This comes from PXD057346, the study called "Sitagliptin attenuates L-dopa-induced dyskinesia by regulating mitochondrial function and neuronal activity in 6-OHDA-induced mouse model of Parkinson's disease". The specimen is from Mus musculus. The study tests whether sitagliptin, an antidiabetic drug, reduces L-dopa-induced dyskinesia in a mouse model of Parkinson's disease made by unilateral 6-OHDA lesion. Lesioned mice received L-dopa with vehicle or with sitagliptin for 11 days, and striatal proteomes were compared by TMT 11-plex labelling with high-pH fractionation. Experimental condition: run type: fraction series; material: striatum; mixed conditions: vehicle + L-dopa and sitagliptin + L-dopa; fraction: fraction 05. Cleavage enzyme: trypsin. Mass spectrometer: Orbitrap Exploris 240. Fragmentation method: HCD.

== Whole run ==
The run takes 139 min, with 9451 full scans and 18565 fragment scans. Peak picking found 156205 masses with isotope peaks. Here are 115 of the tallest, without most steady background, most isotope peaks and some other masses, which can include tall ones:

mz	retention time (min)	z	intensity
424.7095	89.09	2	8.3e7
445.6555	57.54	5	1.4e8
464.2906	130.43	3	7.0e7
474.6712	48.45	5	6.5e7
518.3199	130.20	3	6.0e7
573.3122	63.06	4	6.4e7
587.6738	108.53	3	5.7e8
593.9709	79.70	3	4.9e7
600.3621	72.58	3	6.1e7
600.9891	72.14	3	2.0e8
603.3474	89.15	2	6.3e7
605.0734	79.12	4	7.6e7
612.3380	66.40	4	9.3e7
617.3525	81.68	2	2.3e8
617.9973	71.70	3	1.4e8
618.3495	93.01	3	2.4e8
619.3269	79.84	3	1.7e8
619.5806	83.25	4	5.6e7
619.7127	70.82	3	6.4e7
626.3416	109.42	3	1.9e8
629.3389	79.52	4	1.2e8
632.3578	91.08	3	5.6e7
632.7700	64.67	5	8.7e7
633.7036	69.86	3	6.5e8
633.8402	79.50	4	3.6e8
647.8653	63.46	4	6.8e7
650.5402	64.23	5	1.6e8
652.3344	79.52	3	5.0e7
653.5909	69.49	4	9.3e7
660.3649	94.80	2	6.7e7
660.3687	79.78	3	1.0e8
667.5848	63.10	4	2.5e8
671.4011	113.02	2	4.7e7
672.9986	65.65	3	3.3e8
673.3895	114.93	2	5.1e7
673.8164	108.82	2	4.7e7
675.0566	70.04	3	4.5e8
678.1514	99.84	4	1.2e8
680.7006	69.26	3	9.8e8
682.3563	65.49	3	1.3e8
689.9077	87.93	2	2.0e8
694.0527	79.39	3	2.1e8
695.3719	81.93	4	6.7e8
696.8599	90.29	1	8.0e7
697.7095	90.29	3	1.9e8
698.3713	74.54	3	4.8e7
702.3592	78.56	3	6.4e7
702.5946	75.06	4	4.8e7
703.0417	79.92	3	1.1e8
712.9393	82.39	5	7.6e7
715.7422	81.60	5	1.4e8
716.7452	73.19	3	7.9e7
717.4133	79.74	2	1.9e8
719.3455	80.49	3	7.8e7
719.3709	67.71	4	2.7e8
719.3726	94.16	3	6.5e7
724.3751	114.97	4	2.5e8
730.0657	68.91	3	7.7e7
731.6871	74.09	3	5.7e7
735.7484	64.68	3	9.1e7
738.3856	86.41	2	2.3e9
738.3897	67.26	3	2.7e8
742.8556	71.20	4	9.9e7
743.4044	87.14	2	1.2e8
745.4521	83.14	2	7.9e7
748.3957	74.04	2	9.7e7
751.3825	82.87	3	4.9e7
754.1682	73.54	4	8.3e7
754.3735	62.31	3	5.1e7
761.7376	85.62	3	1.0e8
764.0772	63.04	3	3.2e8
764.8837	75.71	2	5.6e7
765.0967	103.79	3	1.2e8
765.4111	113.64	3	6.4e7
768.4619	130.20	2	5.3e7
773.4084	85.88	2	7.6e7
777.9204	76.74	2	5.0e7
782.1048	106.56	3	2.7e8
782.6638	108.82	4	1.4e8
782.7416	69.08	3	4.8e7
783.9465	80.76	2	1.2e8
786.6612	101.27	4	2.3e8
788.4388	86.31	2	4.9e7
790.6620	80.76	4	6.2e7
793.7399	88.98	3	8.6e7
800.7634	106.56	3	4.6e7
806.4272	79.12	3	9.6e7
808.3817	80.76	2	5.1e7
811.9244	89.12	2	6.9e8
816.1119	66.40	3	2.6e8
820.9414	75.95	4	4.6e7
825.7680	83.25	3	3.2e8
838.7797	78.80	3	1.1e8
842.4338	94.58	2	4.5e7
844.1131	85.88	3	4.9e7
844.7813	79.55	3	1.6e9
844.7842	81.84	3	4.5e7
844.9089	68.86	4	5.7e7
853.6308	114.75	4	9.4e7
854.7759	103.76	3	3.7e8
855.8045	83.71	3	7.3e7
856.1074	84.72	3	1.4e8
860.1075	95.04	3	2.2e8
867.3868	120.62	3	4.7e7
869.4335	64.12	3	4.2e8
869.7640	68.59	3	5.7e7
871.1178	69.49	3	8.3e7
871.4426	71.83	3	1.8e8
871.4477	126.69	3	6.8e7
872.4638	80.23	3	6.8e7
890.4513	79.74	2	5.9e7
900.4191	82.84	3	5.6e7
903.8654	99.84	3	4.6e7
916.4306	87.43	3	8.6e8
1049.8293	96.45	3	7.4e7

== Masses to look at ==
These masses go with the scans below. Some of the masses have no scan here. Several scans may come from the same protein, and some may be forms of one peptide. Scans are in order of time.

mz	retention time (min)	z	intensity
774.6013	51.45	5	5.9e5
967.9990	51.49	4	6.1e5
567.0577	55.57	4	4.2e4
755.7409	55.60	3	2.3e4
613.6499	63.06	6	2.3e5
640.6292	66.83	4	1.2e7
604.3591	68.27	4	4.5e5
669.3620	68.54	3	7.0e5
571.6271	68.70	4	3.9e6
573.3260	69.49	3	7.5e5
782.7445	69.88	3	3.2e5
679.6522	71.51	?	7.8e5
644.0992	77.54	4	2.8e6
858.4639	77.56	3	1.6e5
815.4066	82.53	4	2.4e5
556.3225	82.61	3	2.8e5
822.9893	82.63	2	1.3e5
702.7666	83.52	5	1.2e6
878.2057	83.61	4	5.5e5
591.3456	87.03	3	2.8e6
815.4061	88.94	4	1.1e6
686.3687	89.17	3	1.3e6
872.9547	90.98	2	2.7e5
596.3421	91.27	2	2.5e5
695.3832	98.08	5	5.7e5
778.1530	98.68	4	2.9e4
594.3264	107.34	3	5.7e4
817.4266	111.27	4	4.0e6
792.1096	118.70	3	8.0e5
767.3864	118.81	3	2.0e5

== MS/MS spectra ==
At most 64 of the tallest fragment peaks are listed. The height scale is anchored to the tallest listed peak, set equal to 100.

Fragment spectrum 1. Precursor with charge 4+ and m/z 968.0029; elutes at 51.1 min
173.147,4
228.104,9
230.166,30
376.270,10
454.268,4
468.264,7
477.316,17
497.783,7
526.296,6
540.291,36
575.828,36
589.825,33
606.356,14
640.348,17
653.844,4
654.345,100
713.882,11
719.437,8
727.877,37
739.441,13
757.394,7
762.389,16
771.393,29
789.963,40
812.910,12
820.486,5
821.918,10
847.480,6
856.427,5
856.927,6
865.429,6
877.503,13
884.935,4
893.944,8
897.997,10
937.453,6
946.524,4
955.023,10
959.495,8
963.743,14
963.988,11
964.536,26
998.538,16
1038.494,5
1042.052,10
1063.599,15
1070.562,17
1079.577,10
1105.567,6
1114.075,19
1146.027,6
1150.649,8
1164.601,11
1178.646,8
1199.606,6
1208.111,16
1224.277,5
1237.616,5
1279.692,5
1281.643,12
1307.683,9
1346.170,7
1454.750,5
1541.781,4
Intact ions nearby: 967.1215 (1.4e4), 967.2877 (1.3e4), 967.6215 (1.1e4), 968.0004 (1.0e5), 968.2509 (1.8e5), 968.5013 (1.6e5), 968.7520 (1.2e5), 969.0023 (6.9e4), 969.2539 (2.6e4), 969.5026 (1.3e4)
Possible peptides:
- [TMT6plex]-TK[TMT6plex]SC[Carbamidomethyl]SGVEFSTSGSSNTDTGK[TMT6plex]VSGTLETK[TMT6plex]	99%
Peak identities: 376.270 is y1 | 477.316 is y2 | 606.356 is y3 | 719.437 is y4 | 820.486 is y5 | 877.503 is y6 | 964.536 is y7 | 1063.599 is y8 | 739.441 is y10(2+) | 789.963 is y11(2+) | 847.480 is y12(2+) | 897.997 is y13(2+) | 955.023 is y14(2+) | 998.538 is y15(2+) | 1042.052 is y16(2+) | 1070.562 is y17(2+) | 1114.075 is y18(2+) | 1164.601 is y19(2+) | 1208.111 is y20(2+) | 1281.643 is y21(2+) | 1346.170 is y22(2+) | 468.264 is b4(2+) | 1079.577 is b6 | 540.291 is b6(2+) | 1178.646 is b7 | 589.825 is b7(2+) | 1307.683 is b8 | 654.345 is b8(2+) | 1454.750 is b9 | 727.877 is b9(2+) | 1541.781 is b10 | 771.393 is b10(2+) | 821.918 is b11(2+) | 865.429 is b12(2+) | 893.944 is b13(2+) | 937.453 is b14(2+) | 1146.027 is b18(2+) | 946.524 is y7-H2O | 1105.567 is y18-NH3(2+) | 1199.606 is y20-NH3(2+) | 762.389 is b10-H2O(2+) | 812.910 is b11-H2O(2+) | 856.427 is b12-H2O(2+) | 884.935 is b13-H2O(2+) | 1150.649 is a7 | 1279.692 is a8 | 963.743 is precursor-NH3(4+) | 230.166 is whole tag | 856.927 is b12-H2O(2+)+i | 963.988 is precursor-NH3(4+)+i

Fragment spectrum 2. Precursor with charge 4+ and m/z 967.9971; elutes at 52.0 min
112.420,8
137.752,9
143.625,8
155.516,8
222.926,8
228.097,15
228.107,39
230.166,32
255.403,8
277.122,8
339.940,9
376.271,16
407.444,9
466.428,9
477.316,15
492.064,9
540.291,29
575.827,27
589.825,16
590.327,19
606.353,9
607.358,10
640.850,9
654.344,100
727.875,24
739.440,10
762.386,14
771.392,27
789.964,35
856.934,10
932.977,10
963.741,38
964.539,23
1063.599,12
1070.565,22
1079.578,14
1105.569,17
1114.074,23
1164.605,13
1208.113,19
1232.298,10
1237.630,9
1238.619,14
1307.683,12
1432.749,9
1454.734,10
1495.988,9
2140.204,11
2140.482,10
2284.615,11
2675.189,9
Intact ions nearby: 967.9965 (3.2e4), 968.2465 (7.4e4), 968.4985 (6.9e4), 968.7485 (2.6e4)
Same precursor as scan 1. Shared peaks include scan 1's y7, y8, y10(2+), y11(2+), y17(2+), y18(2+), y19(2+) and y20(2+).
Possible peptides:
- [TMT6plex]-TK[TMT6plex]SC[Carbamidomethyl]SGVEFSTSGSSNTDTGK[TMT6plex]VSGTLETK[TMT6plex]	90%
Peak identities: 376.271 is y1 | 477.316 is y2 | 606.353 is y3 | 964.539 is y7 | 1063.599 is y8 | 739.440 is y10(2+) | 789.964 is y11(2+) | 1070.565 is y17(2+) | 1114.074 is y18(2+) | 1164.605 is y19(2+) | 1208.113 is y20(2+) | 1079.578 is b6 | 540.291 is b6(2+) | 589.825 is b7(2+) | 1307.683 is b8 | 654.344 is b8(2+) | 1454.734 is b9 | 727.875 is b9(2+) | 771.392 is b10(2+) | 1105.569 is y18-NH3(2+) | 762.386 is b10-H2O(2+) | 963.741 is precursor-NH3(4+) | 230.166 is whole tag | 590.327 is b7(2+)+i

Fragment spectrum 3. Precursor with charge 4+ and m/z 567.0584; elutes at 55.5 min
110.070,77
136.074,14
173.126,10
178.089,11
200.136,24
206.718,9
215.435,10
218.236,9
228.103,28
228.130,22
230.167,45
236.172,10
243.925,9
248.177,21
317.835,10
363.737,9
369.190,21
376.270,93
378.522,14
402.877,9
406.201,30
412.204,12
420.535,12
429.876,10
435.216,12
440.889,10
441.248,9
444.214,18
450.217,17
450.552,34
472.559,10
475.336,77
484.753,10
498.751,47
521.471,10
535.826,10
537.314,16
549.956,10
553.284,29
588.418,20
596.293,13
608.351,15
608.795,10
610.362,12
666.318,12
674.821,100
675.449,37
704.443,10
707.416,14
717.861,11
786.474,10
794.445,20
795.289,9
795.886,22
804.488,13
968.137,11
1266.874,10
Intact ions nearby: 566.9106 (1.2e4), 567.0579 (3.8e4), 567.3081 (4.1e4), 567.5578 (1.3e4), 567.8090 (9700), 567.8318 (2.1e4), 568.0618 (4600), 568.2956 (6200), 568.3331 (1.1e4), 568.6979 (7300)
Possible peptides:
- [TMT6plex]-DNYRFAHTNIESLVK[TMT6plex]	99%
Peak identities: 376.270 is y1 | 475.336 is y2 | 588.418 is y3 | 675.449 is y4 | 804.488 is y5 | 498.751 is b6(2+) | 378.522 is b7(3+) | 412.204 is b8(3+) | 674.821 is b9(2+) | 450.217 is b9(3+) | 795.886 is b11(2+) | 786.474 is y5-H2O | 608.795 is b8-H2O(2+) | 200.136 is internal NI-CO | 228.130 is internal NI | 110.070 is imm. H | 136.074 is imm. Y | 230.167 is whole tag

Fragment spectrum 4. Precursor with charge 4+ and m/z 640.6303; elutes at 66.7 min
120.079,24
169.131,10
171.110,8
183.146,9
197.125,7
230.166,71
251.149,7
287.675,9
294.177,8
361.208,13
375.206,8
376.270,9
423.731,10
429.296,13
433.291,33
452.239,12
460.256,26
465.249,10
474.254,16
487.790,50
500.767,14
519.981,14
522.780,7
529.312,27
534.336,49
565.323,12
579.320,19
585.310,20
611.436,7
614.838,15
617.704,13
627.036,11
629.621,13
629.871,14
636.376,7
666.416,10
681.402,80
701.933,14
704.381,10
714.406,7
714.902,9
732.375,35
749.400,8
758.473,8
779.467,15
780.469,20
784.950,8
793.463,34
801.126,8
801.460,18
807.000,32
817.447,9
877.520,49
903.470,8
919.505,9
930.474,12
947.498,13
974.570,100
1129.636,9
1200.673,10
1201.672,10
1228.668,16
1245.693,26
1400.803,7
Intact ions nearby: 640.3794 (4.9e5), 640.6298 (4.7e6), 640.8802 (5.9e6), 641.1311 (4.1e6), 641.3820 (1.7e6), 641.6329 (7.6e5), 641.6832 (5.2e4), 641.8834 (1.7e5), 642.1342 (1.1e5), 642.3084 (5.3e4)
Possible peptides:
- [TMT6plex]-DRTFPTPIAK[TMT6plex]PPVFTGK[TMT6plex]	99%
Peak identities: 376.270 is y1 | 433.291 is y2 | 534.336 is y3 | 681.402 is y4 | 780.469 is y5 | 877.520 is y6 | 974.570 is y7 | 487.790 is y7(2+) | 666.416 is y8(2+) | 701.933 is y9(2+) | 758.473 is y10(2+) | 807.000 is y11(2+) | 251.149 is b2(2+) | 749.400 is b4 | 375.206 is b4(2+) | 423.731 is b5(2+) | 947.498 is b6 | 474.254 is b6(2+) | 522.780 is b7(2+) | 579.320 is b8(2+) | 1228.668 is b9 | 614.838 is b9(2+) | 793.463 is b10(2+) | 529.312 is b10(3+) | 627.036 is b13(3+) | 585.310 is b3-NH3 | 732.375 is b4-NH3 | 930.474 is b6-NH3 | 465.249 is b6-H2O(2+) | 784.950 is b10-NH3(2+) | 919.505 is a6 | 1200.673 is a9 | 636.376 is precursor-NH3(4+) | 169.131 is internal PV-CO | 197.125 is internal PV | 294.177 is internal PPV | 429.296 is internal AK[TMT6plex] | 120.079 is imm. F | 230.166 is whole tag | 1201.672 is a9+i

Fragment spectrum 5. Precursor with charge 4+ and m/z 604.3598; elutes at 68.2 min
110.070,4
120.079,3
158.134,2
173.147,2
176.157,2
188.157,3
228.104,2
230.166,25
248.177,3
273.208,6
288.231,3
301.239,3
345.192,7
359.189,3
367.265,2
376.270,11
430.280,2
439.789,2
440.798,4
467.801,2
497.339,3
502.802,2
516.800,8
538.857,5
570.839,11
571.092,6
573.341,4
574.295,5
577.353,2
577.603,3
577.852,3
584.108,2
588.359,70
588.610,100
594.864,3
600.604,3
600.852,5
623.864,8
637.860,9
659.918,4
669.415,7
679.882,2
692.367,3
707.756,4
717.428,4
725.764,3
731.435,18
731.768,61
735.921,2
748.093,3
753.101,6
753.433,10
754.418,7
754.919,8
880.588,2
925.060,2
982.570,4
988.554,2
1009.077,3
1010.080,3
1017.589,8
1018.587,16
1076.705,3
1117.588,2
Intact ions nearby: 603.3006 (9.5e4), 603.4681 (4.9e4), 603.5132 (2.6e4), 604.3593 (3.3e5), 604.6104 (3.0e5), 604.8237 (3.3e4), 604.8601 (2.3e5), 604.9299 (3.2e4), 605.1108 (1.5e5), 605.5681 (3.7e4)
Possible peptides:
- [TMT6plex]-DTQTK[TMT6plex]LEM[Oxidation]LFK[TMT6plex]K[TMT6plex]	90%
Peak identities: 376.270 is y1 | 367.265 is y2(2+) | 880.588 is y3 | 440.798 is y3(2+) | 497.339 is y4(2+) | 345.192 is b1 | 574.295 is b3 | 516.800 is b5(2+) | 573.341 is b6(2+) | 637.860 is b7(2+) | 1076.705 is y5-CH4SO | 588.359 is precursor-CH4SO(4+) | 120.079 is imm. F | 230.166 is whole tag | 588.610 is precursor-CH4SO(4+)+i

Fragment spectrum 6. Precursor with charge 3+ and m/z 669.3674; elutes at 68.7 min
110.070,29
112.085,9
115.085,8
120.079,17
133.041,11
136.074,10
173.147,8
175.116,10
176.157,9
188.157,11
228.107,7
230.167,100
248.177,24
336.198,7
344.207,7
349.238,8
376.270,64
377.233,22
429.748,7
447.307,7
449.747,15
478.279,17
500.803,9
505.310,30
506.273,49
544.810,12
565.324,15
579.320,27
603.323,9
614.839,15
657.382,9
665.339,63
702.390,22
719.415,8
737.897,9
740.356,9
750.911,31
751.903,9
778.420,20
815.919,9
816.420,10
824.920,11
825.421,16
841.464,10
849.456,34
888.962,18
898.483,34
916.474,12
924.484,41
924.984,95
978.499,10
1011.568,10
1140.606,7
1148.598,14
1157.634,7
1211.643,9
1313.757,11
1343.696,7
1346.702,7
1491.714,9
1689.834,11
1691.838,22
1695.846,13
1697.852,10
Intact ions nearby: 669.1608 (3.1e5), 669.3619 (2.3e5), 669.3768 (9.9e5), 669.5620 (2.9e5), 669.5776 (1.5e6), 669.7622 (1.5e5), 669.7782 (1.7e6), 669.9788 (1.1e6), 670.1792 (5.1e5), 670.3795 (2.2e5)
Possible peptides:
- [TMT6plex]-FEPVRGLEAIC[Carbamidomethyl]EK[TMT6plex]	99%
Peak identities: 376.270 is y1 | 505.310 is y2 | 665.339 is y3 | 778.420 is y4 | 849.456 is y5 | 978.499 is y6 | 1148.598 is y8 | 750.911 is y11(2+) | 377.233 is b1 | 506.273 is b2 | 603.323 is b3 | 702.390 is b4 | 429.748 is b5(2+) | 1157.634 is b8 | 579.320 is b8(2+) | 614.839 is b9(2+) | 815.919 is b12(2+) | 841.464 is b5-NH3 | 898.483 is b6-NH3 | 449.747 is b6-NH3(2+) | 1011.568 is b7-NH3 | 1140.606 is b8-NH3 | 1211.643 is b9-NH3 | 349.238 is a1 | 478.279 is a2 | 112.085 is imm. R-NH3 | 120.079 is imm. F | 133.041 is imm. C(cam) | 230.167 is whole tag | 816.420 is b12(2+)+i

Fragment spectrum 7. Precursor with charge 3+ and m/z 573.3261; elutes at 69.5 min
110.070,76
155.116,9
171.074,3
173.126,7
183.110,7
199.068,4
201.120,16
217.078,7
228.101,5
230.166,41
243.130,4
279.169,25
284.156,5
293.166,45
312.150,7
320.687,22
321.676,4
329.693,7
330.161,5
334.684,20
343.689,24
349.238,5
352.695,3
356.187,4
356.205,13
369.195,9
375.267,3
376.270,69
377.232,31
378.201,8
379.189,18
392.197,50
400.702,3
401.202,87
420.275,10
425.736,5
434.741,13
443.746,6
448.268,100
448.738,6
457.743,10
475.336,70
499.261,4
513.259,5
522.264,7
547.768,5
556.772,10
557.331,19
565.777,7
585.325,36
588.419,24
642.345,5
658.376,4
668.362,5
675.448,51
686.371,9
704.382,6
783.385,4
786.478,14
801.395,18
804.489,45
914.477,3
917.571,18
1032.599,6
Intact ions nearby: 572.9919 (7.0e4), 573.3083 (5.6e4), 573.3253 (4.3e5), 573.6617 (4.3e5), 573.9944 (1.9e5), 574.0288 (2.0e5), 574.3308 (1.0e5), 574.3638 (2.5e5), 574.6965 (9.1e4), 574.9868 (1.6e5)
Compared with scan 3, this peptide measures about 547.25 Da lighter. The peaks in common include scan 3's y1, y2, y3, y4 and y5. Shifted by that mass, divided by the ion's charge: scan 3's b9(2+) to 401.202 (b5(2+) here), b11(2+) to 522.264 (b7(2+) here).
Possible peptides:
- [TMT6plex]-FAHTN[Deamidated]IESLVK[TMT6plex]	99%
Peak identities: 376.270 is y1 | 475.336 is y2 | 588.419 is y3 | 675.448 is y4 | 804.489 is y5 | 917.571 is y6 | 1032.599 is y7 | 377.232 is b1 | 448.268 is b2 | 585.325 is b3 | 293.166 is b3(2+) | 686.371 is b4 | 343.689 is b4(2+) | 801.395 is b5 | 401.202 is b5(2+) | 914.477 is b6 | 457.743 is b6(2+) | 522.264 is b7(2+) | 565.777 is b8(2+) | 786.478 is y5-H2O | 668.362 is b4-H2O | 334.684 is b4-H2O(2+) | 783.385 is b5-H2O | 392.197 is b5-H2O(2+) | 448.738 is b6-H2O(2+) | 513.259 is b7-H2O(2+) | 556.772 is b8-H2O(2+) | 349.238 is a1 | 420.275 is a2 | 557.331 is a3 | 658.376 is a4 | 173.126 is internal SL-CO | 183.110 is internal SL-H2O | 199.068 is internal TN[Deamidated]-H2O | 201.120 is internal SL | 217.078 is internal TN[Deamidated] | 243.130 is internal IE | 312.150 is internal TN[Deamidated]I-H2O | 330.161 is internal TN[Deamidated]I | 110.070 is imm. H | 230.166 is whole tag

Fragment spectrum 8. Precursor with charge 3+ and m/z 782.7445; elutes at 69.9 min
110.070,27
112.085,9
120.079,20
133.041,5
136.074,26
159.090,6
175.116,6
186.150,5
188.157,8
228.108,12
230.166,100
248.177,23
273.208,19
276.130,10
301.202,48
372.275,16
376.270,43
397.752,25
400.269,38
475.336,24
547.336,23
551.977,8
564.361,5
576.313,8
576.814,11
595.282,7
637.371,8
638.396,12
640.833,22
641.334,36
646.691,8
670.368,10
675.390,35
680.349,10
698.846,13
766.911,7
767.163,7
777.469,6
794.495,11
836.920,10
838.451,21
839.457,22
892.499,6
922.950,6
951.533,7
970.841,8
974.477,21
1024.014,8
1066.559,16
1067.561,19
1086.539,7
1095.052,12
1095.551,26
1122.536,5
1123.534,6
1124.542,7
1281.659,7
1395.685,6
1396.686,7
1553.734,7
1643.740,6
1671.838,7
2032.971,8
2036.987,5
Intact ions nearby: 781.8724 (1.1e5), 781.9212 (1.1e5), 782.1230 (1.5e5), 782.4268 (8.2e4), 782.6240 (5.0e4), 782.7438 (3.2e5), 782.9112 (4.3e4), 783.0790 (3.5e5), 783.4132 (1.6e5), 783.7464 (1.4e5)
Possible peptides:
- [TMT6plex]-AVFQYIDENQDRYVK[TMT6plex]	99%
Peak identities: 376.270 is y1 | 475.336 is y2 | 638.396 is y3 | 794.495 is y4 | 397.752 is y4(2+) | 576.313 is y7(2+) | 640.833 is y8(2+) | 1395.685 is y9 | 1671.838 is y11 | 301.202 is b1 | 400.269 is b2 | 547.336 is b3 | 675.390 is b4 | 838.451 is b5 | 951.533 is b6 | 1066.559 is b7 | 777.469 is y4-NH3 | 892.499 is y5-NH3 | 273.208 is a1 | 372.275 is a2 | 276.130 is internal FQ | 112.085 is imm. R-NH3 | 120.079 is imm. F | 136.074 is imm. Y | 230.166 is whole tag | 576.814 is y7(2+)+i | 839.457 is b5+i | 1067.561 is b7+i | 1396.686 is y9+i

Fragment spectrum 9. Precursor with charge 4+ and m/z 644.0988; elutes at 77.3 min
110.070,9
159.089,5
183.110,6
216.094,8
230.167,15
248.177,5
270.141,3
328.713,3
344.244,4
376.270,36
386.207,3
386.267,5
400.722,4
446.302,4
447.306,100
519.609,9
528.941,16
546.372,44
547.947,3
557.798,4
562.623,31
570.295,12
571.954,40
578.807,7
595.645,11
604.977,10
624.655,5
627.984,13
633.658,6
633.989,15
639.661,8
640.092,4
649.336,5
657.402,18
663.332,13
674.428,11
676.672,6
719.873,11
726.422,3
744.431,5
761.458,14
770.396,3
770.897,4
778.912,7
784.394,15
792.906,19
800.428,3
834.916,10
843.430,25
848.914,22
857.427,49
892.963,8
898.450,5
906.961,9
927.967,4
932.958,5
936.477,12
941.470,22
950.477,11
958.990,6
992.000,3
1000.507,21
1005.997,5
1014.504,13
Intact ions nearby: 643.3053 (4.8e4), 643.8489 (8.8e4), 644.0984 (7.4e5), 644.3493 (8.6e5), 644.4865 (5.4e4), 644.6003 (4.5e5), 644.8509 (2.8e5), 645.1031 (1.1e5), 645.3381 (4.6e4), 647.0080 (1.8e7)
Possible peptides:
- [TMT6plex]-RTPSEAERWLEEVSQVAK[TMT6plex]	99%
Peak identities: 376.270 is y1 | 447.306 is y2 | 546.372 is y3 | 674.428 is y4 | 761.458 is y5 | 386.267 is b1 | 800.428 is b5 | 400.722 is b5(2+) | 1000.507 is b7 | 578.807 is b8(2+) | 386.207 is b8(3+) | 792.906 is b11(2+) | 528.941 is b11(3+) | 857.427 is b12(2+) | 571.954 is b12(3+) | 906.961 is b13(2+) | 604.977 is b13(3+) | 950.477 is b14(2+) | 633.989 is b14(3+) | 1014.504 is b15(2+) | 676.672 is b15(3+) | 657.402 is y4-NH3 | 744.431 is y5-NH3 | 570.295 is b8-NH3(2+) | 663.332 is b9-NH3(2+) | 719.873 is b10-NH3(2+) | 784.394 is b11-NH3(2+) | 848.914 is b12-NH3(2+) | 898.450 is b13-NH3(2+) | 941.470 is b14-H2O(2+) | 1005.997 is b15-NH3(2+) | 216.094 is internal SQ | 159.089 is imm. W | 230.167 is whole tag

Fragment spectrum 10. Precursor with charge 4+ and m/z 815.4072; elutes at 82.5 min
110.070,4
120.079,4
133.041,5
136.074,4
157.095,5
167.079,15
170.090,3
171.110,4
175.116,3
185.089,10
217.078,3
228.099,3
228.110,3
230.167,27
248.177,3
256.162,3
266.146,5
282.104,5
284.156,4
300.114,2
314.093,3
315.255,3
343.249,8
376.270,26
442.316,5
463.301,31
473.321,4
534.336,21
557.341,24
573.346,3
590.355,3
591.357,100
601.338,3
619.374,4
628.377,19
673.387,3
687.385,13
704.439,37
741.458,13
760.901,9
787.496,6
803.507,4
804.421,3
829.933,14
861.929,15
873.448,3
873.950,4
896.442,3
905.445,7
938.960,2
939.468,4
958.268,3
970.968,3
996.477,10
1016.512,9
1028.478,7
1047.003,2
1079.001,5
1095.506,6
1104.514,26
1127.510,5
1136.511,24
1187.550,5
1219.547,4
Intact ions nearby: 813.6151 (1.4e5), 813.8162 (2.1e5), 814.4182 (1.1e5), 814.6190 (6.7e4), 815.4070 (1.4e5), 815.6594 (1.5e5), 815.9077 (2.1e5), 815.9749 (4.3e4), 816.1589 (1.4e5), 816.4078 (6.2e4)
Possible peptides:
- [TMT6plex]-LVDAIC[Carbamidomethyl]DK[TMT6plex]M[Oxidation]SDSMDTDPSVLGASK[TMT6plex]	99%
Peak identities: 376.270 is y1 | 463.301 is y2 | 534.336 is y3 | 591.357 is y4 | 704.439 is y5 | 803.507 is y6 | 343.249 is b1 | 442.316 is b2 | 557.341 is b3 | 628.377 is b4 | 741.458 is b5 | 1016.512 is b7 | 687.385 is b8(2+) | 760.901 is b9(2+) | 804.421 is b10(2+) | 861.929 is b11(2+) | 905.445 is b12(2+) | 970.968 is b13(2+) | 1028.478 is b14(2+) | 1079.001 is b15(2+) | 1136.511 is b16(2+) | 573.346 is y4-H2O | 896.442 is b12-H2O(2+) | 1127.510 is b16-H2O(2+) | 1219.547 is b18-H2O(2+) | 315.255 is a1 | 157.095 is internal PS-CO | 167.079 is internal PS-H2O | 171.110 is internal LG | 185.089 is internal PS | 217.078 is internal DT | 266.146 is internal PSV-H2O | 282.104 is internal DPS-H2O | 284.156 is internal PSV | 300.114 is internal DPS | 133.041 is imm. C(cam) | 230.167 is whole tag

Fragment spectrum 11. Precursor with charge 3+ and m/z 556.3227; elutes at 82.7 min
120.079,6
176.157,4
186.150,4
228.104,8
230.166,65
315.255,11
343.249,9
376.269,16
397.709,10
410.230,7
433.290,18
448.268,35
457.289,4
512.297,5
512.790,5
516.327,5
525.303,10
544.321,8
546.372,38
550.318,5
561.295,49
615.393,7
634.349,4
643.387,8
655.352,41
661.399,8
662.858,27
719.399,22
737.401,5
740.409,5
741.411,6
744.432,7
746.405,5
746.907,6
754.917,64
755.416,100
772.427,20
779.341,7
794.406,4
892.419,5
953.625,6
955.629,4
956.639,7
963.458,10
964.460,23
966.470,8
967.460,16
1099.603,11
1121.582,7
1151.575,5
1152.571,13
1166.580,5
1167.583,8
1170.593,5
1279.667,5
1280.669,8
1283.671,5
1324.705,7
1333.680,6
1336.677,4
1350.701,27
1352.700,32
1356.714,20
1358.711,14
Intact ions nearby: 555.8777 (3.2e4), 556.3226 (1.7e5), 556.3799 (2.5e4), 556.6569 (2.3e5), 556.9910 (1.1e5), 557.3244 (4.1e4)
Possible peptides:
- [TMT6plex]-LGGSVELVDIGK[TMT6plex] with a sodium ion in place of a proton (+21.982 Da); the site is not settled	90%
Peak identities: 376.269 is y1 | 433.290 is y2 | 546.372 is y3 | 448.268 is y6(2+) | 512.790 is y7(2+) | 634.349 is y10(2+) | 1324.705 is y11 | 662.858 is y11(2+) | 343.249 is b1 | 457.289 is b3 | 544.321 is b4 | 643.387 is b5 | 772.427 is b6 | 1121.582 is b9 | 315.255 is a1 | 516.327 is a4 | 615.393 is a5 | 744.432 is a6 | 550.318 is precursor-H2O(3+) | 230.166 is whole tag

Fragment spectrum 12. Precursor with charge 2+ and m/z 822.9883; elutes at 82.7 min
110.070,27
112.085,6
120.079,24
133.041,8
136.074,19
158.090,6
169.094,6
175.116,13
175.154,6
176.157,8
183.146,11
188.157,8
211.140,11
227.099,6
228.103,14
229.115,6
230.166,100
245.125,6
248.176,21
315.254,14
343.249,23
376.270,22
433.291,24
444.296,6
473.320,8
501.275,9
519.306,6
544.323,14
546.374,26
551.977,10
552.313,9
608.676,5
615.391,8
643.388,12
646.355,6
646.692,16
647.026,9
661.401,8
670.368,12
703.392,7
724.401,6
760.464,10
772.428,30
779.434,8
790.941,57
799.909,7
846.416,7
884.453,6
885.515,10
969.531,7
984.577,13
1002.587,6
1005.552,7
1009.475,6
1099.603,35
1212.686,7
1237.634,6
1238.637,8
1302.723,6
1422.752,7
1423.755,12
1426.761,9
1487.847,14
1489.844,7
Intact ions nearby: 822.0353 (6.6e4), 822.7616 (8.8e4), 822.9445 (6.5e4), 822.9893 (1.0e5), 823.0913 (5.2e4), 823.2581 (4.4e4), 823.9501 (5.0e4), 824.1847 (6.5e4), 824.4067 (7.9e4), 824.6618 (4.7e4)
Against scan 11, the neutral mass is about 21.98 Da lighter. Shared peaks include that scan's b1, b4, b5, b6, y1, y2 and y3. Shifted by that mass: scan 11's b9 to 1099.603, y11 to 1302.723.
Possible peptides:
- [TMT6plex]-LGGSVELVDIGK[TMT6plex]	99%
Peak identities: 376.270 is y1 | 433.291 is y2 | 546.374 is y3 | 661.401 is y4 | 760.464 is y5 | 1002.587 is y7 | 1302.723 is y11 | 343.249 is b1 | 544.323 is b4 | 643.388 is b5 | 772.428 is b6 | 885.515 is b7 | 984.577 is b8 | 1099.603 is b9 | 1212.686 is b10 | 315.254 is a1 | 615.391 is a5 | 230.166 is whole tag

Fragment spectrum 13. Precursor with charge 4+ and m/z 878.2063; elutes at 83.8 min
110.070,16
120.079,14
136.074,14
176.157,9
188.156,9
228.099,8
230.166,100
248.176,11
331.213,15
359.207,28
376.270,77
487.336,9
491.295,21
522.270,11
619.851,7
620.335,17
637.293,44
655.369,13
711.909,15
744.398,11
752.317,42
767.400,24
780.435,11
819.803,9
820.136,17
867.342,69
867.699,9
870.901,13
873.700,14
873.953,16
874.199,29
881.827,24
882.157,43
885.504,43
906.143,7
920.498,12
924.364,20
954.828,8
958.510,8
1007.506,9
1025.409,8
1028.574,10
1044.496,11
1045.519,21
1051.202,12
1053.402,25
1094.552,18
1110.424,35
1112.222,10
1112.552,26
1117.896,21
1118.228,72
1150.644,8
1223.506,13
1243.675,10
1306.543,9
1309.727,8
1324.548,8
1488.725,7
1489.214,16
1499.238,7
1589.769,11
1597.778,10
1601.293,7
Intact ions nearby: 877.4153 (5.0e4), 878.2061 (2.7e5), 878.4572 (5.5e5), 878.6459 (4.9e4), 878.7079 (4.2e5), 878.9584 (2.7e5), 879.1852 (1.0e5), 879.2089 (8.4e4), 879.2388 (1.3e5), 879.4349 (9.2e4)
Possible peptides:
- [TMT6plex]-EYDDN[Deamidated]GEGITIFRPLHLANK[TMT6plex]FEDK[TMT6plex]	99%
Peak identities: 376.270 is y1 | 491.295 is y2 | 620.335 is y3 | 767.400 is y4 | 619.851 is y6(2+) | 1309.727 is y7 | 655.369 is y7(2+) | 711.909 is y8(2+) | 780.435 is y9(2+) | 885.504 is y11(2+) | 819.803 is y17(3+) | 881.827 is y19(3+) | 958.510 is y21(3+) | 1051.202 is y23(3+) | 359.207 is b1 | 522.270 is b2 | 637.293 is b3 | 752.317 is b4 | 867.342 is b5 | 924.364 is b6 | 1053.402 is b7 | 1110.424 is b8 | 1223.506 is b9 | 1324.548 is b10 | 870.901 is b13(2+) | 1044.496 is b16(2+) | 1045.519 is b23(3+) | 1028.574 is y13-NH3(2+) | 1306.543 is b10-H2O | 331.213 is a1 | 1025.409 is a7 | 873.700 is precursor-H2O(4+) | 873.953 is precursor-NH3(4+) | 110.070 is imm. H | 120.079 is imm. F | 136.074 is imm. Y | 230.166 is whole tag | 820.136 is y17(3+)+i | 874.199 is precursor-NH3(4+)+i | 882.157 is y19(3+)+i

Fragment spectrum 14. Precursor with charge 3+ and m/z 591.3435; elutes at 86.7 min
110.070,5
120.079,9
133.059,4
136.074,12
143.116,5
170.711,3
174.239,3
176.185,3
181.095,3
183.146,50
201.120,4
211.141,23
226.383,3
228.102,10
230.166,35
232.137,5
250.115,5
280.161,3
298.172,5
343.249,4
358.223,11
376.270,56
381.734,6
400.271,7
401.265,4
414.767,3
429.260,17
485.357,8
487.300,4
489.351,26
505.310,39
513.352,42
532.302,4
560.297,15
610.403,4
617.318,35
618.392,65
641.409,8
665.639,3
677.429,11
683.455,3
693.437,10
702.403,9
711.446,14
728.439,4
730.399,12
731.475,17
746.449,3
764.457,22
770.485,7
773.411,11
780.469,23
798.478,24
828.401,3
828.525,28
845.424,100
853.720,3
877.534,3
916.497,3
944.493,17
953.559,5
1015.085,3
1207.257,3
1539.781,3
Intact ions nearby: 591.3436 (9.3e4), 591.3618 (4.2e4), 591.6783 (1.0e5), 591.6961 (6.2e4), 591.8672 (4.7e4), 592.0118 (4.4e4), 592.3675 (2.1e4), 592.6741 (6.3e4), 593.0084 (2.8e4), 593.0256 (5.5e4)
Possible peptides:
- [TMT6plex]-QAMGLDVPIIEK[TMT6plex]	99%
Peak identities: 376.270 is y1 | 505.310 is y2 | 618.392 is y3 | 731.475 is y4 | 828.525 is y5 | 414.767 is y5(2+) | 358.223 is b1 | 429.260 is b2 | 560.297 is b3 | 617.318 is b4 | 730.399 is b5 | 845.424 is b6 | 944.493 is b7 | 487.300 is y2-H2O | 828.401 is b6-NH3 | 401.265 is a2 | 532.302 is a3 | 702.403 is a5 | 916.497 is a7 | 183.146 is internal PI-CO | 211.141 is internal PI | 230.166 is whole tag

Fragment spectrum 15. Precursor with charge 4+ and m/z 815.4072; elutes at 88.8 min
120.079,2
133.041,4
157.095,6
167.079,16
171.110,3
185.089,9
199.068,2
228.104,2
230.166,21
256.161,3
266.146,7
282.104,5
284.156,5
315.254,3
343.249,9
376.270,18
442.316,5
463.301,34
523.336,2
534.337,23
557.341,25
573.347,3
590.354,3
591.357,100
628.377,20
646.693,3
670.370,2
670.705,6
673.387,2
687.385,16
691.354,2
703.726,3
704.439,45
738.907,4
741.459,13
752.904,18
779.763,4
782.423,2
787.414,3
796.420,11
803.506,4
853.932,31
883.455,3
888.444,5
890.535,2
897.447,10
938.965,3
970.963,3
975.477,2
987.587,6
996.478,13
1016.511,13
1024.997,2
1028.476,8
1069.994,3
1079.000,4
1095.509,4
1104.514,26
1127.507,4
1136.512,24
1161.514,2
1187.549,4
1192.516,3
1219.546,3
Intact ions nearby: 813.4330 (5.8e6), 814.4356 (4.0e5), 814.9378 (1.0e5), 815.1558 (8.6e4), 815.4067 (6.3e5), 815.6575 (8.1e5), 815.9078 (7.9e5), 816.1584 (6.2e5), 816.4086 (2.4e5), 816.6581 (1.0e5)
Same precursor as scan 10, but 6 min later. A modification may sit on another residue here, which would move the fragments between the two sites. Recurring here: scan 10's b15(2+), b16(2+), y1, y2, y3, y4, y5 and y6.
Possible peptides:
- [TMT6plex]-LVDAIC[Carbamidomethyl]DK[TMT6plex]MSDSM[Oxidation]DTDPSVLGASK[TMT6plex]	99%
Peak identities: 376.270 is y1 | 463.301 is y2 | 534.337 is y3 | 591.357 is y4 | 704.439 is y5 | 803.506 is y6 | 890.535 is y7 | 987.587 is y8 | 343.249 is b1 | 442.316 is b2 | 557.341 is b3 | 628.377 is b4 | 741.459 is b5 | 1016.511 is b7 | 687.385 is b8(2+) | 752.904 is b9(2+) | 796.420 is b10(2+) | 853.932 is b11(2+) | 897.447 is b12(2+) | 970.963 is b13(2+) | 1028.476 is b14(2+) | 1079.000 is b15(2+) | 1136.512 is b16(2+) | 573.347 is y4-H2O | 787.414 is b10-H2O(2+) | 888.444 is b12-H2O(2+) | 1069.994 is b15-H2O(2+) | 1127.507 is b16-H2O(2+) | 1219.546 is b18-H2O(2+) | 315.254 is a1 | 157.095 is internal PS-CO | 167.079 is internal PS-H2O | 171.110 is internal LG | 185.089 is internal PS | 266.146 is internal PSV-H2O | 284.156 is internal PSV | 691.354 is internal DK[TMT6plex]MS | 133.041 is imm. C(cam) | 230.166 is whole tag

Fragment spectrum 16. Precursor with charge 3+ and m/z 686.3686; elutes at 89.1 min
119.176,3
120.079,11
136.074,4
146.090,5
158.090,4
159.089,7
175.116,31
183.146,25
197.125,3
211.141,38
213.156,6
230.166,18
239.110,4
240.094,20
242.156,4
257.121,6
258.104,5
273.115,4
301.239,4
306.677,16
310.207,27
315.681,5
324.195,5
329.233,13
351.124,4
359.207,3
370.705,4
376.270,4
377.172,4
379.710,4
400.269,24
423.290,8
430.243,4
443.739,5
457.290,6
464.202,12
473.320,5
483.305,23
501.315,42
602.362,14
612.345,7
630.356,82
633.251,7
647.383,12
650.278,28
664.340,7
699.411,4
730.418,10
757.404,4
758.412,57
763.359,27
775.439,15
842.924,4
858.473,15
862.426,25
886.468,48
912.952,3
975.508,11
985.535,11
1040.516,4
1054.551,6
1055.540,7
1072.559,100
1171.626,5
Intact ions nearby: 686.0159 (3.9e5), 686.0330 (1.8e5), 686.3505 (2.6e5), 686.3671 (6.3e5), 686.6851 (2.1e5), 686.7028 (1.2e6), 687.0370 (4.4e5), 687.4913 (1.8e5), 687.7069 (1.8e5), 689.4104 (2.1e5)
Possible peptides:
- [TMT6plex]-VATEQQVPLVLWSSDR	99%
Peak identities: 175.116 is y1 | 377.172 is y3 | 464.202 is y4 | 650.278 is y5 | 763.359 is y6 | 862.426 is y7 | 975.508 is y8 | 1072.559 is y9 | 1171.626 is y10 | 329.233 is b1 | 400.269 is b2 | 501.315 is b3 | 630.356 is b4 | 758.412 is b5 | 886.468 is b6 | 985.535 is b7 | 158.090 is y1-NH3 | 273.115 is y2-NH3 | 633.251 is y5-NH3 | 1054.551 is y9-H2O | 1055.540 is y9-NH3 | 483.305 is b3-H2O | 612.345 is b4-H2O | 301.239 is a1 | 473.320 is a3 | 602.362 is a4 | 730.418 is a5 | 858.473 is a6 | 183.146 is internal PL-CO | 197.125 is internal VP | 211.141 is internal PL | 213.156 is internal LV | 240.094 is internal EQ-H2O | 257.121 is internal QQ | 258.104 is internal EQ | 310.207 is internal VPL | 423.290 is internal PLVL | 159.089 is imm. W | 230.166 is whole tag

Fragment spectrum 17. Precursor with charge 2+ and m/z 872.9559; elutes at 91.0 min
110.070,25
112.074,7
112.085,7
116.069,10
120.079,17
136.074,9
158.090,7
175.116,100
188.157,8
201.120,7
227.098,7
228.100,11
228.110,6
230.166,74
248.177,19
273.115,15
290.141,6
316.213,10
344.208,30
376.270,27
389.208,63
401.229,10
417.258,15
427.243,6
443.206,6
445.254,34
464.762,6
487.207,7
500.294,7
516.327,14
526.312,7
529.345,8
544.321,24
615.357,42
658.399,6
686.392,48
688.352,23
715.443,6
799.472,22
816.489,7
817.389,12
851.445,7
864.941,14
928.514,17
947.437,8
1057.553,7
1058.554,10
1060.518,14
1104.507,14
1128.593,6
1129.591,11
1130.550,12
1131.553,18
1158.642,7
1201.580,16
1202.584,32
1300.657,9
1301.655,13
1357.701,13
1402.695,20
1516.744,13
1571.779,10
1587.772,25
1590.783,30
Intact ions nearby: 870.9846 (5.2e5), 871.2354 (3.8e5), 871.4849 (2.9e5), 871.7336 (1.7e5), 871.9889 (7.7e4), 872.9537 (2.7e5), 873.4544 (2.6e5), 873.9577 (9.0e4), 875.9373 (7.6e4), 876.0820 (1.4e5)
Possible peptides:
- [TMT6plex]-NTVAAIEEALDVDR	99%
Peak identities: 175.116 is y1 | 290.141 is y2 | 389.208 is y3 | 688.352 is y6 | 817.389 is y7 | 1130.550 is y10 | 1201.580 is y11 | 1300.657 is y12 | 344.208 is b1 | 445.254 is b2 | 544.321 is b3 | 615.357 is b4 | 686.392 is b5 | 799.472 is b6 | 928.514 is b7 | 1057.553 is b8 | 1128.593 is b9 | 158.090 is y1-NH3 | 273.115 is y2-NH3 | 487.207 is y4-NH3 | 427.243 is b2-H2O | 526.312 is b3-H2O | 316.213 is a1 | 417.258 is a2 | 516.327 is a3 | 658.399 is a5 | 201.120 is internal TV | 443.206 is internal AIEE | 112.085 is imm. R-NH3 | 230.166 is whole tag | 1301.655 is y12+i

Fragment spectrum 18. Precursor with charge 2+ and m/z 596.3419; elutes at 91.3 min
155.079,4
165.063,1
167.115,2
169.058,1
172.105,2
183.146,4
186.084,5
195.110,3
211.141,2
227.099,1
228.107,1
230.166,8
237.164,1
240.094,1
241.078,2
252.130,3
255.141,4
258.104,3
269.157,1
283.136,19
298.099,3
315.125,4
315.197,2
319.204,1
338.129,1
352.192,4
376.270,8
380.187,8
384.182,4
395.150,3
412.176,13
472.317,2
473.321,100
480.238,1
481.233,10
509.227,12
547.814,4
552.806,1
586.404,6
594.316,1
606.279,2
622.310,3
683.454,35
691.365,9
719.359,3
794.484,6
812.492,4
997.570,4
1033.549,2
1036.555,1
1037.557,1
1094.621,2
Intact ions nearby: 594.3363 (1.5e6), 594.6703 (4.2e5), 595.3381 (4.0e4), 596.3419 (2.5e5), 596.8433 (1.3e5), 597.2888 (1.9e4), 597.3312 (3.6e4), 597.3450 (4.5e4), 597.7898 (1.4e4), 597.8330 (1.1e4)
Possible peptides:
- NAVSSFLPK[TMT6plex]	95%
Peak identities: 376.270 is y1 | 473.321 is y2 | 586.404 is y3 | 186.084 is b2 | 606.279 is b6 | 719.359 is b7 | 169.058 is b2-NH3 | 691.365 is a7 | 230.166 is whole tag

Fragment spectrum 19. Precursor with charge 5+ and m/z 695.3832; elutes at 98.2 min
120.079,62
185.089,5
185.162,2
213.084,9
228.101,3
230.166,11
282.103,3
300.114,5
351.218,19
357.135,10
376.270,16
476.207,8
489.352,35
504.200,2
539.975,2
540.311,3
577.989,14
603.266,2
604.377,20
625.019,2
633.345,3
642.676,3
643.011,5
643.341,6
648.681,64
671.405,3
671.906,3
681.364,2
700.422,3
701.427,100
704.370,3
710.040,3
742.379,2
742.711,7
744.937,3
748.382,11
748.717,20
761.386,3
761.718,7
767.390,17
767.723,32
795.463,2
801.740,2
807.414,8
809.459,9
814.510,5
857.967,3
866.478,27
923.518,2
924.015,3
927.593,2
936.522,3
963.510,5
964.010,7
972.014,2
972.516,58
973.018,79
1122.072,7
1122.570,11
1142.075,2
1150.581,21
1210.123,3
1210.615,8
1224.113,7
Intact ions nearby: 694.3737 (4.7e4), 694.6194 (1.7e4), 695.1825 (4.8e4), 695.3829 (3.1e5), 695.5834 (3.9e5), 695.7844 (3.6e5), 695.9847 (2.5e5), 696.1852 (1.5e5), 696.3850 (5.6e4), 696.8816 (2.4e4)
Possible peptides:
- [TMT6plex]-K[TMT6plex]AEADRIVFENPDPSDGFVLIPDLK[TMT6plex]	99%
Peak identities: 376.270 is y1 | 489.352 is y2 | 604.377 is y3 | 701.427 is y4 | 351.218 is y4(2+) | 814.510 is y5 | 927.593 is y6 | 671.405 is b8(2+) | 744.937 is b9(2+) | 809.459 is b10(2+) | 539.975 is b10(3+) | 866.478 is b11(2+) | 577.989 is b11(3+) | 972.516 is b13(2+) | 648.681 is b13(3+) | 710.040 is b15(3+) | 1122.072 is b16(2+) | 748.382 is b16(3+) | 1150.581 is b17(2+) | 767.390 is b17(3+) | 1224.113 is b18(2+) | 857.967 is b11-NH3(2+) | 963.510 is b13-H2O(2+) | 964.010 is b13-NH3(2+) | 1142.075 is b17-NH3(2+) | 185.089 is internal PS | 213.084 is internal PD | 282.103 is internal DPS-H2O | 300.114 is internal DPS | 357.135 is internal PSDG | 504.200 is internal PSDGF | 603.266 is internal PSDGFV | 120.079 is imm. F | 230.166 is whole tag | 540.311 is b10(3+)+i | 671.906 is b8(2+)+i | 748.717 is b16(3+)+i | 767.723 is b17(3+)+i | 973.018 is b13(2+)+i | 1122.570 is b16(2+)+i

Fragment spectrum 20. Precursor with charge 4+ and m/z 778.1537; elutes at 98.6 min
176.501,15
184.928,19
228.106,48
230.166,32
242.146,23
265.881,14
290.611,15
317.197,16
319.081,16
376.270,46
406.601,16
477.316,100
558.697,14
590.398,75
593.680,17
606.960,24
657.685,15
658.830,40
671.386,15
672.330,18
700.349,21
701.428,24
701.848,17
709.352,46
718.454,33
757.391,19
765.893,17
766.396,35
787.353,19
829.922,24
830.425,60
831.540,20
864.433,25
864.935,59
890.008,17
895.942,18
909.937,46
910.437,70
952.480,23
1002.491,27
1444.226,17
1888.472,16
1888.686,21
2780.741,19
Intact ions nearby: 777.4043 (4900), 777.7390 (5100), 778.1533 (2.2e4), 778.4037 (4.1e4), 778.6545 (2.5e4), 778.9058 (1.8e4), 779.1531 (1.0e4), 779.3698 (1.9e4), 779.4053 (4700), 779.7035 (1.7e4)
Possible peptides:
- [TMT6plex]-SPEEDGK[TMT6plex]DTLQC[Carbamidomethyl]IAEM[Oxidation]LQITK[TMT6plex]	99%
Peak identities: 376.270 is y1 | 477.316 is y2 | 590.398 is y3 | 718.454 is y4 | 831.540 is y5 | 317.197 is b1 | 672.330 is b4 | 787.353 is b5 | 658.830 is b8(2+) | 709.352 is b9(2+) | 765.893 is b10(2+) | 829.922 is b11(2+) | 909.937 is b12(2+) | 701.428 is y4-NH3 | 700.349 is b9-H2O(2+) | 242.146 is internal LQ | 230.166 is whole tag | 910.437 is b12(2+)+i

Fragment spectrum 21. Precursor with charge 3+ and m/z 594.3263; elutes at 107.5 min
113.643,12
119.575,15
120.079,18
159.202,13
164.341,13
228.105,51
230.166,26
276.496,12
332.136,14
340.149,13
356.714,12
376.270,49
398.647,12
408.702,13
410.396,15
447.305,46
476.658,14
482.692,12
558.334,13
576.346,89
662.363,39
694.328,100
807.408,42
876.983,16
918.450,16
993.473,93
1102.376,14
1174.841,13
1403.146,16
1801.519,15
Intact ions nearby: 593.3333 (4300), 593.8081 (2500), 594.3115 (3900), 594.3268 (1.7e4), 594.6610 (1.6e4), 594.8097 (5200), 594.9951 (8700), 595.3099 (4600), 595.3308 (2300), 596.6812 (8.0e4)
Possible peptides:
- [TMT6plex]-WYDIADLVEAK[TMT6plex]	99%
Peak identities: 376.270 is y1 | 447.305 is y2 | 576.346 is y3 | 694.328 is b3 | 807.408 is b4 | 993.473 is b6 | 558.334 is y3-H2O | 230.166 is whole tag

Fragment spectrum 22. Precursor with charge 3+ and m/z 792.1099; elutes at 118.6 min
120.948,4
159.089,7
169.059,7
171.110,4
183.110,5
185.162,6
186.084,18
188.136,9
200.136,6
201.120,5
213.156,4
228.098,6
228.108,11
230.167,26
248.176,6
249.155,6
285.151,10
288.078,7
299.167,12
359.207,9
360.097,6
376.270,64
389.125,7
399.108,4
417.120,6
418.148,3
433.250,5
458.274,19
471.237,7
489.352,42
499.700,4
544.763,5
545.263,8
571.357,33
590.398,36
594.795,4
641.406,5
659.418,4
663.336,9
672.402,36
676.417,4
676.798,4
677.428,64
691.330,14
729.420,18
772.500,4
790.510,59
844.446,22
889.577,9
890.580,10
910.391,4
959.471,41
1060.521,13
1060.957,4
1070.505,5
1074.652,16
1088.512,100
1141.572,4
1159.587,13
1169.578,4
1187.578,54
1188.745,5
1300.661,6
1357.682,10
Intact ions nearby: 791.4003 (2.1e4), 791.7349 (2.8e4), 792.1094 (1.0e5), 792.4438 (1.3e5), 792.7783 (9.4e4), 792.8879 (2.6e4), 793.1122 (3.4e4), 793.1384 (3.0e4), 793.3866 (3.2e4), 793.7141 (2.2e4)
Possible peptides:
- [TMT6plex]-EVLTGN[Deamidated]DEVIGQVLSTLK[TMT6plex]	99%
Peak identities: 376.270 is y1 | 489.352 is y2 | 590.398 is y3 | 677.428 is y4 | 790.510 is y5 | 889.577 is y6 | 1074.652 is y8 | 359.207 is b1 | 458.274 is b2 | 571.357 is b3 | 672.402 is b4 | 729.420 is b5 | 844.446 is b6 | 959.471 is b7 | 1088.512 is b8 | 1187.578 is b9 | 1300.661 is b10 | 1357.682 is b11 | 659.418 is y4-H2O | 772.500 is y5-H2O | 1070.505 is b8-H2O | 1169.578 is b9-H2O | 1060.521 is a8 | 1159.587 is a9 | 171.110 is internal IG | 183.110 is internal LS-H2O | 185.162 is internal VL-CO | 186.084 is internal GQ | 201.120 is internal LS | 213.156 is internal VL | 285.151 is internal GQV | 288.078 is internal GN[Deamidated]D | 299.167 is internal IGQ | 360.097 is internal N[Deamidated]DE | 389.125 is internal TGN[Deamidated]D | 417.120 is internal GN[Deamidated]DE | 230.167 is whole tag | 890.580 is y6+i

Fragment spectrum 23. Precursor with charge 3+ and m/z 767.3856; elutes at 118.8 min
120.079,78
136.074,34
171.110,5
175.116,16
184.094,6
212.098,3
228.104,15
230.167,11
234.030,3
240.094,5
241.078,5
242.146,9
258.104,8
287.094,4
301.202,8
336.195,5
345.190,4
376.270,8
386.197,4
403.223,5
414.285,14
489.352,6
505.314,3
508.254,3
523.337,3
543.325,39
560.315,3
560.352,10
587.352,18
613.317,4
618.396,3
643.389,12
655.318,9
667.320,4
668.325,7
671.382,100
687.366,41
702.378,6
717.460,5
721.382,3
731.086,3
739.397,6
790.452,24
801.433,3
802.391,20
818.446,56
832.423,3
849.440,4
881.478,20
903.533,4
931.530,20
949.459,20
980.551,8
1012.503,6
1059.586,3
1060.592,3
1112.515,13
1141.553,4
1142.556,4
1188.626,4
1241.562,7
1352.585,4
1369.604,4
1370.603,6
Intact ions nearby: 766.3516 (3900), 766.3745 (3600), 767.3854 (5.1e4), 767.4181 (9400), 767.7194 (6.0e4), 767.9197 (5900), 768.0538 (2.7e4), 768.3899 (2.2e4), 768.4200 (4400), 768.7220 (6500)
Possible peptides:
- [TMT6plex]-ALEQFLQEYFDGNLK[Succinyl]R	90%
Peak identities: 175.116 is y1 | 403.223 is y2 | 687.366 is y5 | 802.391 is y6 | 949.459 is y7 | 1112.515 is y8 | 1241.562 is y9 | 1369.604 is y10 | 667.320 is y15(3+) | 301.202 is b1 | 414.285 is b2 | 543.325 is b3 | 671.382 is b4 | 818.446 is b5 | 931.530 is b6 | 1059.586 is b7 | 1188.626 is b8 | 386.197 is y2-NH3 | 613.317 is y4-NH3 | 1352.585 is y10-NH3 | 643.389 is a4 | 790.452 is a5 | 903.533 is a6 | 240.094 is internal EQ-H2O | 242.146 is internal LQ | 258.104 is internal EQ | 287.094 is internal DGN | 120.079 is imm. F | 136.074 is imm. Y | 230.167 is whole tag | 1060.592 is b7+i | 1370.603 is y10+i

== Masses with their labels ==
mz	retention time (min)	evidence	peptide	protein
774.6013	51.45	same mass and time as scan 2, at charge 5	[TMT6plex]-TK[TMT6plex]SC[Carbamidomethyl]SGVEFSTSGSSNTDTGK[TMT6plex]VSGTLETK[TMT6plex]	Vdac2
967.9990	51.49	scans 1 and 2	[TMT6plex]-TK[TMT6plex]SC[Carbamidomethyl]SGVEFSTSGSSNTDTGK[TMT6plex]VSGTLETK[TMT6plex]	Vdac2
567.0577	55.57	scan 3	[TMT6plex]-DNYRFAHTNIESLVK[TMT6plex]	Pdia3
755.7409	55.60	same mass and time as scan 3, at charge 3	[TMT6plex]-DNYRFAHTNIESLVK[TMT6plex]	Pdia3
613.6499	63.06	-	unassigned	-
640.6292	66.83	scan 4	[TMT6plex]-DRTFPTPIAK[TMT6plex]PPVFTGK[TMT6plex]	Dbt
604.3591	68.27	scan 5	[TMT6plex]-DTQTK[TMT6plex]LEM[Oxidation]LFK[TMT6plex]K[TMT6plex]	Vps11
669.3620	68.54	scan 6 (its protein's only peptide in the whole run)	[TMT6plex]-FEPVRGLEAIC[Carbamidomethyl]EK[TMT6plex]	Dhcr24 (rests on one peptide)
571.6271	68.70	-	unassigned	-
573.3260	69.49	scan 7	[TMT6plex]-FAHTN[Deamidated]IESLVK[TMT6plex]	Pdia3
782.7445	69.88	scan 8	[TMT6plex]-AVFQYIDENQDRYVK[TMT6plex]	Cndp2
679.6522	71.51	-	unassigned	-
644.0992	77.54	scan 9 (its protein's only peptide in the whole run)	[TMT6plex]-RTPSEAERWLEEVSQVAK[TMT6plex]	Numbl (rests on one peptide)
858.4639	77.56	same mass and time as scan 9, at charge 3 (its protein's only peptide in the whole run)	[TMT6plex]-RTPSEAERWLEEVSQVAK[TMT6plex]	Numbl (rests on one peptide)
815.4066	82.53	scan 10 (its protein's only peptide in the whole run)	[TMT6plex]-LVDAIC[Carbamidomethyl]DK[TMT6plex]M[Oxidation]SDSMDTDPSVLGASK[TMT6plex]	Rab3b (rests on one peptide)
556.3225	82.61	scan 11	[TMT6plex]-LGGSVELVDIGK[TMT6plex], carrying a sodium ion in place of a proton (+21.982 Da) at an undetermined site	Cndp2
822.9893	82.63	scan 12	[TMT6plex]-LGGSVELVDIGK[TMT6plex]	Cndp2
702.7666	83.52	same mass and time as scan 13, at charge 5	[TMT6plex]-EYDDN[Deamidated]GEGITIFRPLHLANK[TMT6plex]FEDK[TMT6plex]	Pdia3
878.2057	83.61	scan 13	[TMT6plex]-EYDDN[Deamidated]GEGITIFRPLHLANK[TMT6plex]FEDK[TMT6plex]	Pdia3
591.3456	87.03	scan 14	[TMT6plex]-QAMGLDVPIIEK[TMT6plex]	Inpp5f
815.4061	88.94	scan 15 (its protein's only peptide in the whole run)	[TMT6plex]-LVDAIC[Carbamidomethyl]DK[TMT6plex]MSDSM[Oxidation]DTDPSVLGASK[TMT6plex]	Rab3b (rests on one peptide)
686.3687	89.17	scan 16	[TMT6plex]-VATEQQVPLVLWSSDR	Atp6ap1
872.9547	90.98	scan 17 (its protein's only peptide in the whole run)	[TMT6plex]-NTVAAIEEALDVDR	Asap2 (rests on one peptide)
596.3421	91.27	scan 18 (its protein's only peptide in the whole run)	NAVSSFLPK[TMT6plex]	Paat (rests on one peptide)
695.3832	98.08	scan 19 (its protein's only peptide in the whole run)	[TMT6plex]-K[TMT6plex]AEADRIVFENPDPSDGFVLIPDLK[TMT6plex]	Dcps (rests on one peptide)
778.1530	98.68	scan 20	[TMT6plex]-SPEEDGK[TMT6plex]DTLQC[Carbamidomethyl]IAEM[Oxidation]LQITK[TMT6plex]	Inpp5f
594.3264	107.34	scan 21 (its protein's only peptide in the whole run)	[TMT6plex]-WYDIADLVEAK[TMT6plex]	Katna1 (rests on one peptide)
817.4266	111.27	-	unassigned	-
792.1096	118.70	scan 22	[TMT6plex]-EVLTGN[Deamidated]DEVIGQVLSTLK[TMT6plex]	Atp6ap1
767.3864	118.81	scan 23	[TMT6plex]-ALEQFLQEYFDGNLK[Succinyl]R	Pdia3

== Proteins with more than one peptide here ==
- Scans 3, 7, 13 and 23: 4 peptides of Protein disulfide-isomerase A3 (Pdia3, P27773). These scans cover residues 180-218 and 348-363 of its 505 residues.
- Scans 8, 11 and 12: 2 peptides of Cytosolic non-specific dipeptidase (Cndp2, Q9D1A2). These scans cover residues 6-20 and 55-66 of its 475 residues.
- Scans 14 and 20: 2 peptides of Phosphatidylinositide phosphatase SAC2 (Inpp5f, Q8CDA1). These scans cover residues 714-746 of its 1132 residues.
- Scans 16 and 22: 2 peptides of V-type proton ATPase subunit S1 (Atp6ap1, Q9R1Q9). These scans cover residues 33-48 and 188-205 of its 463 residues.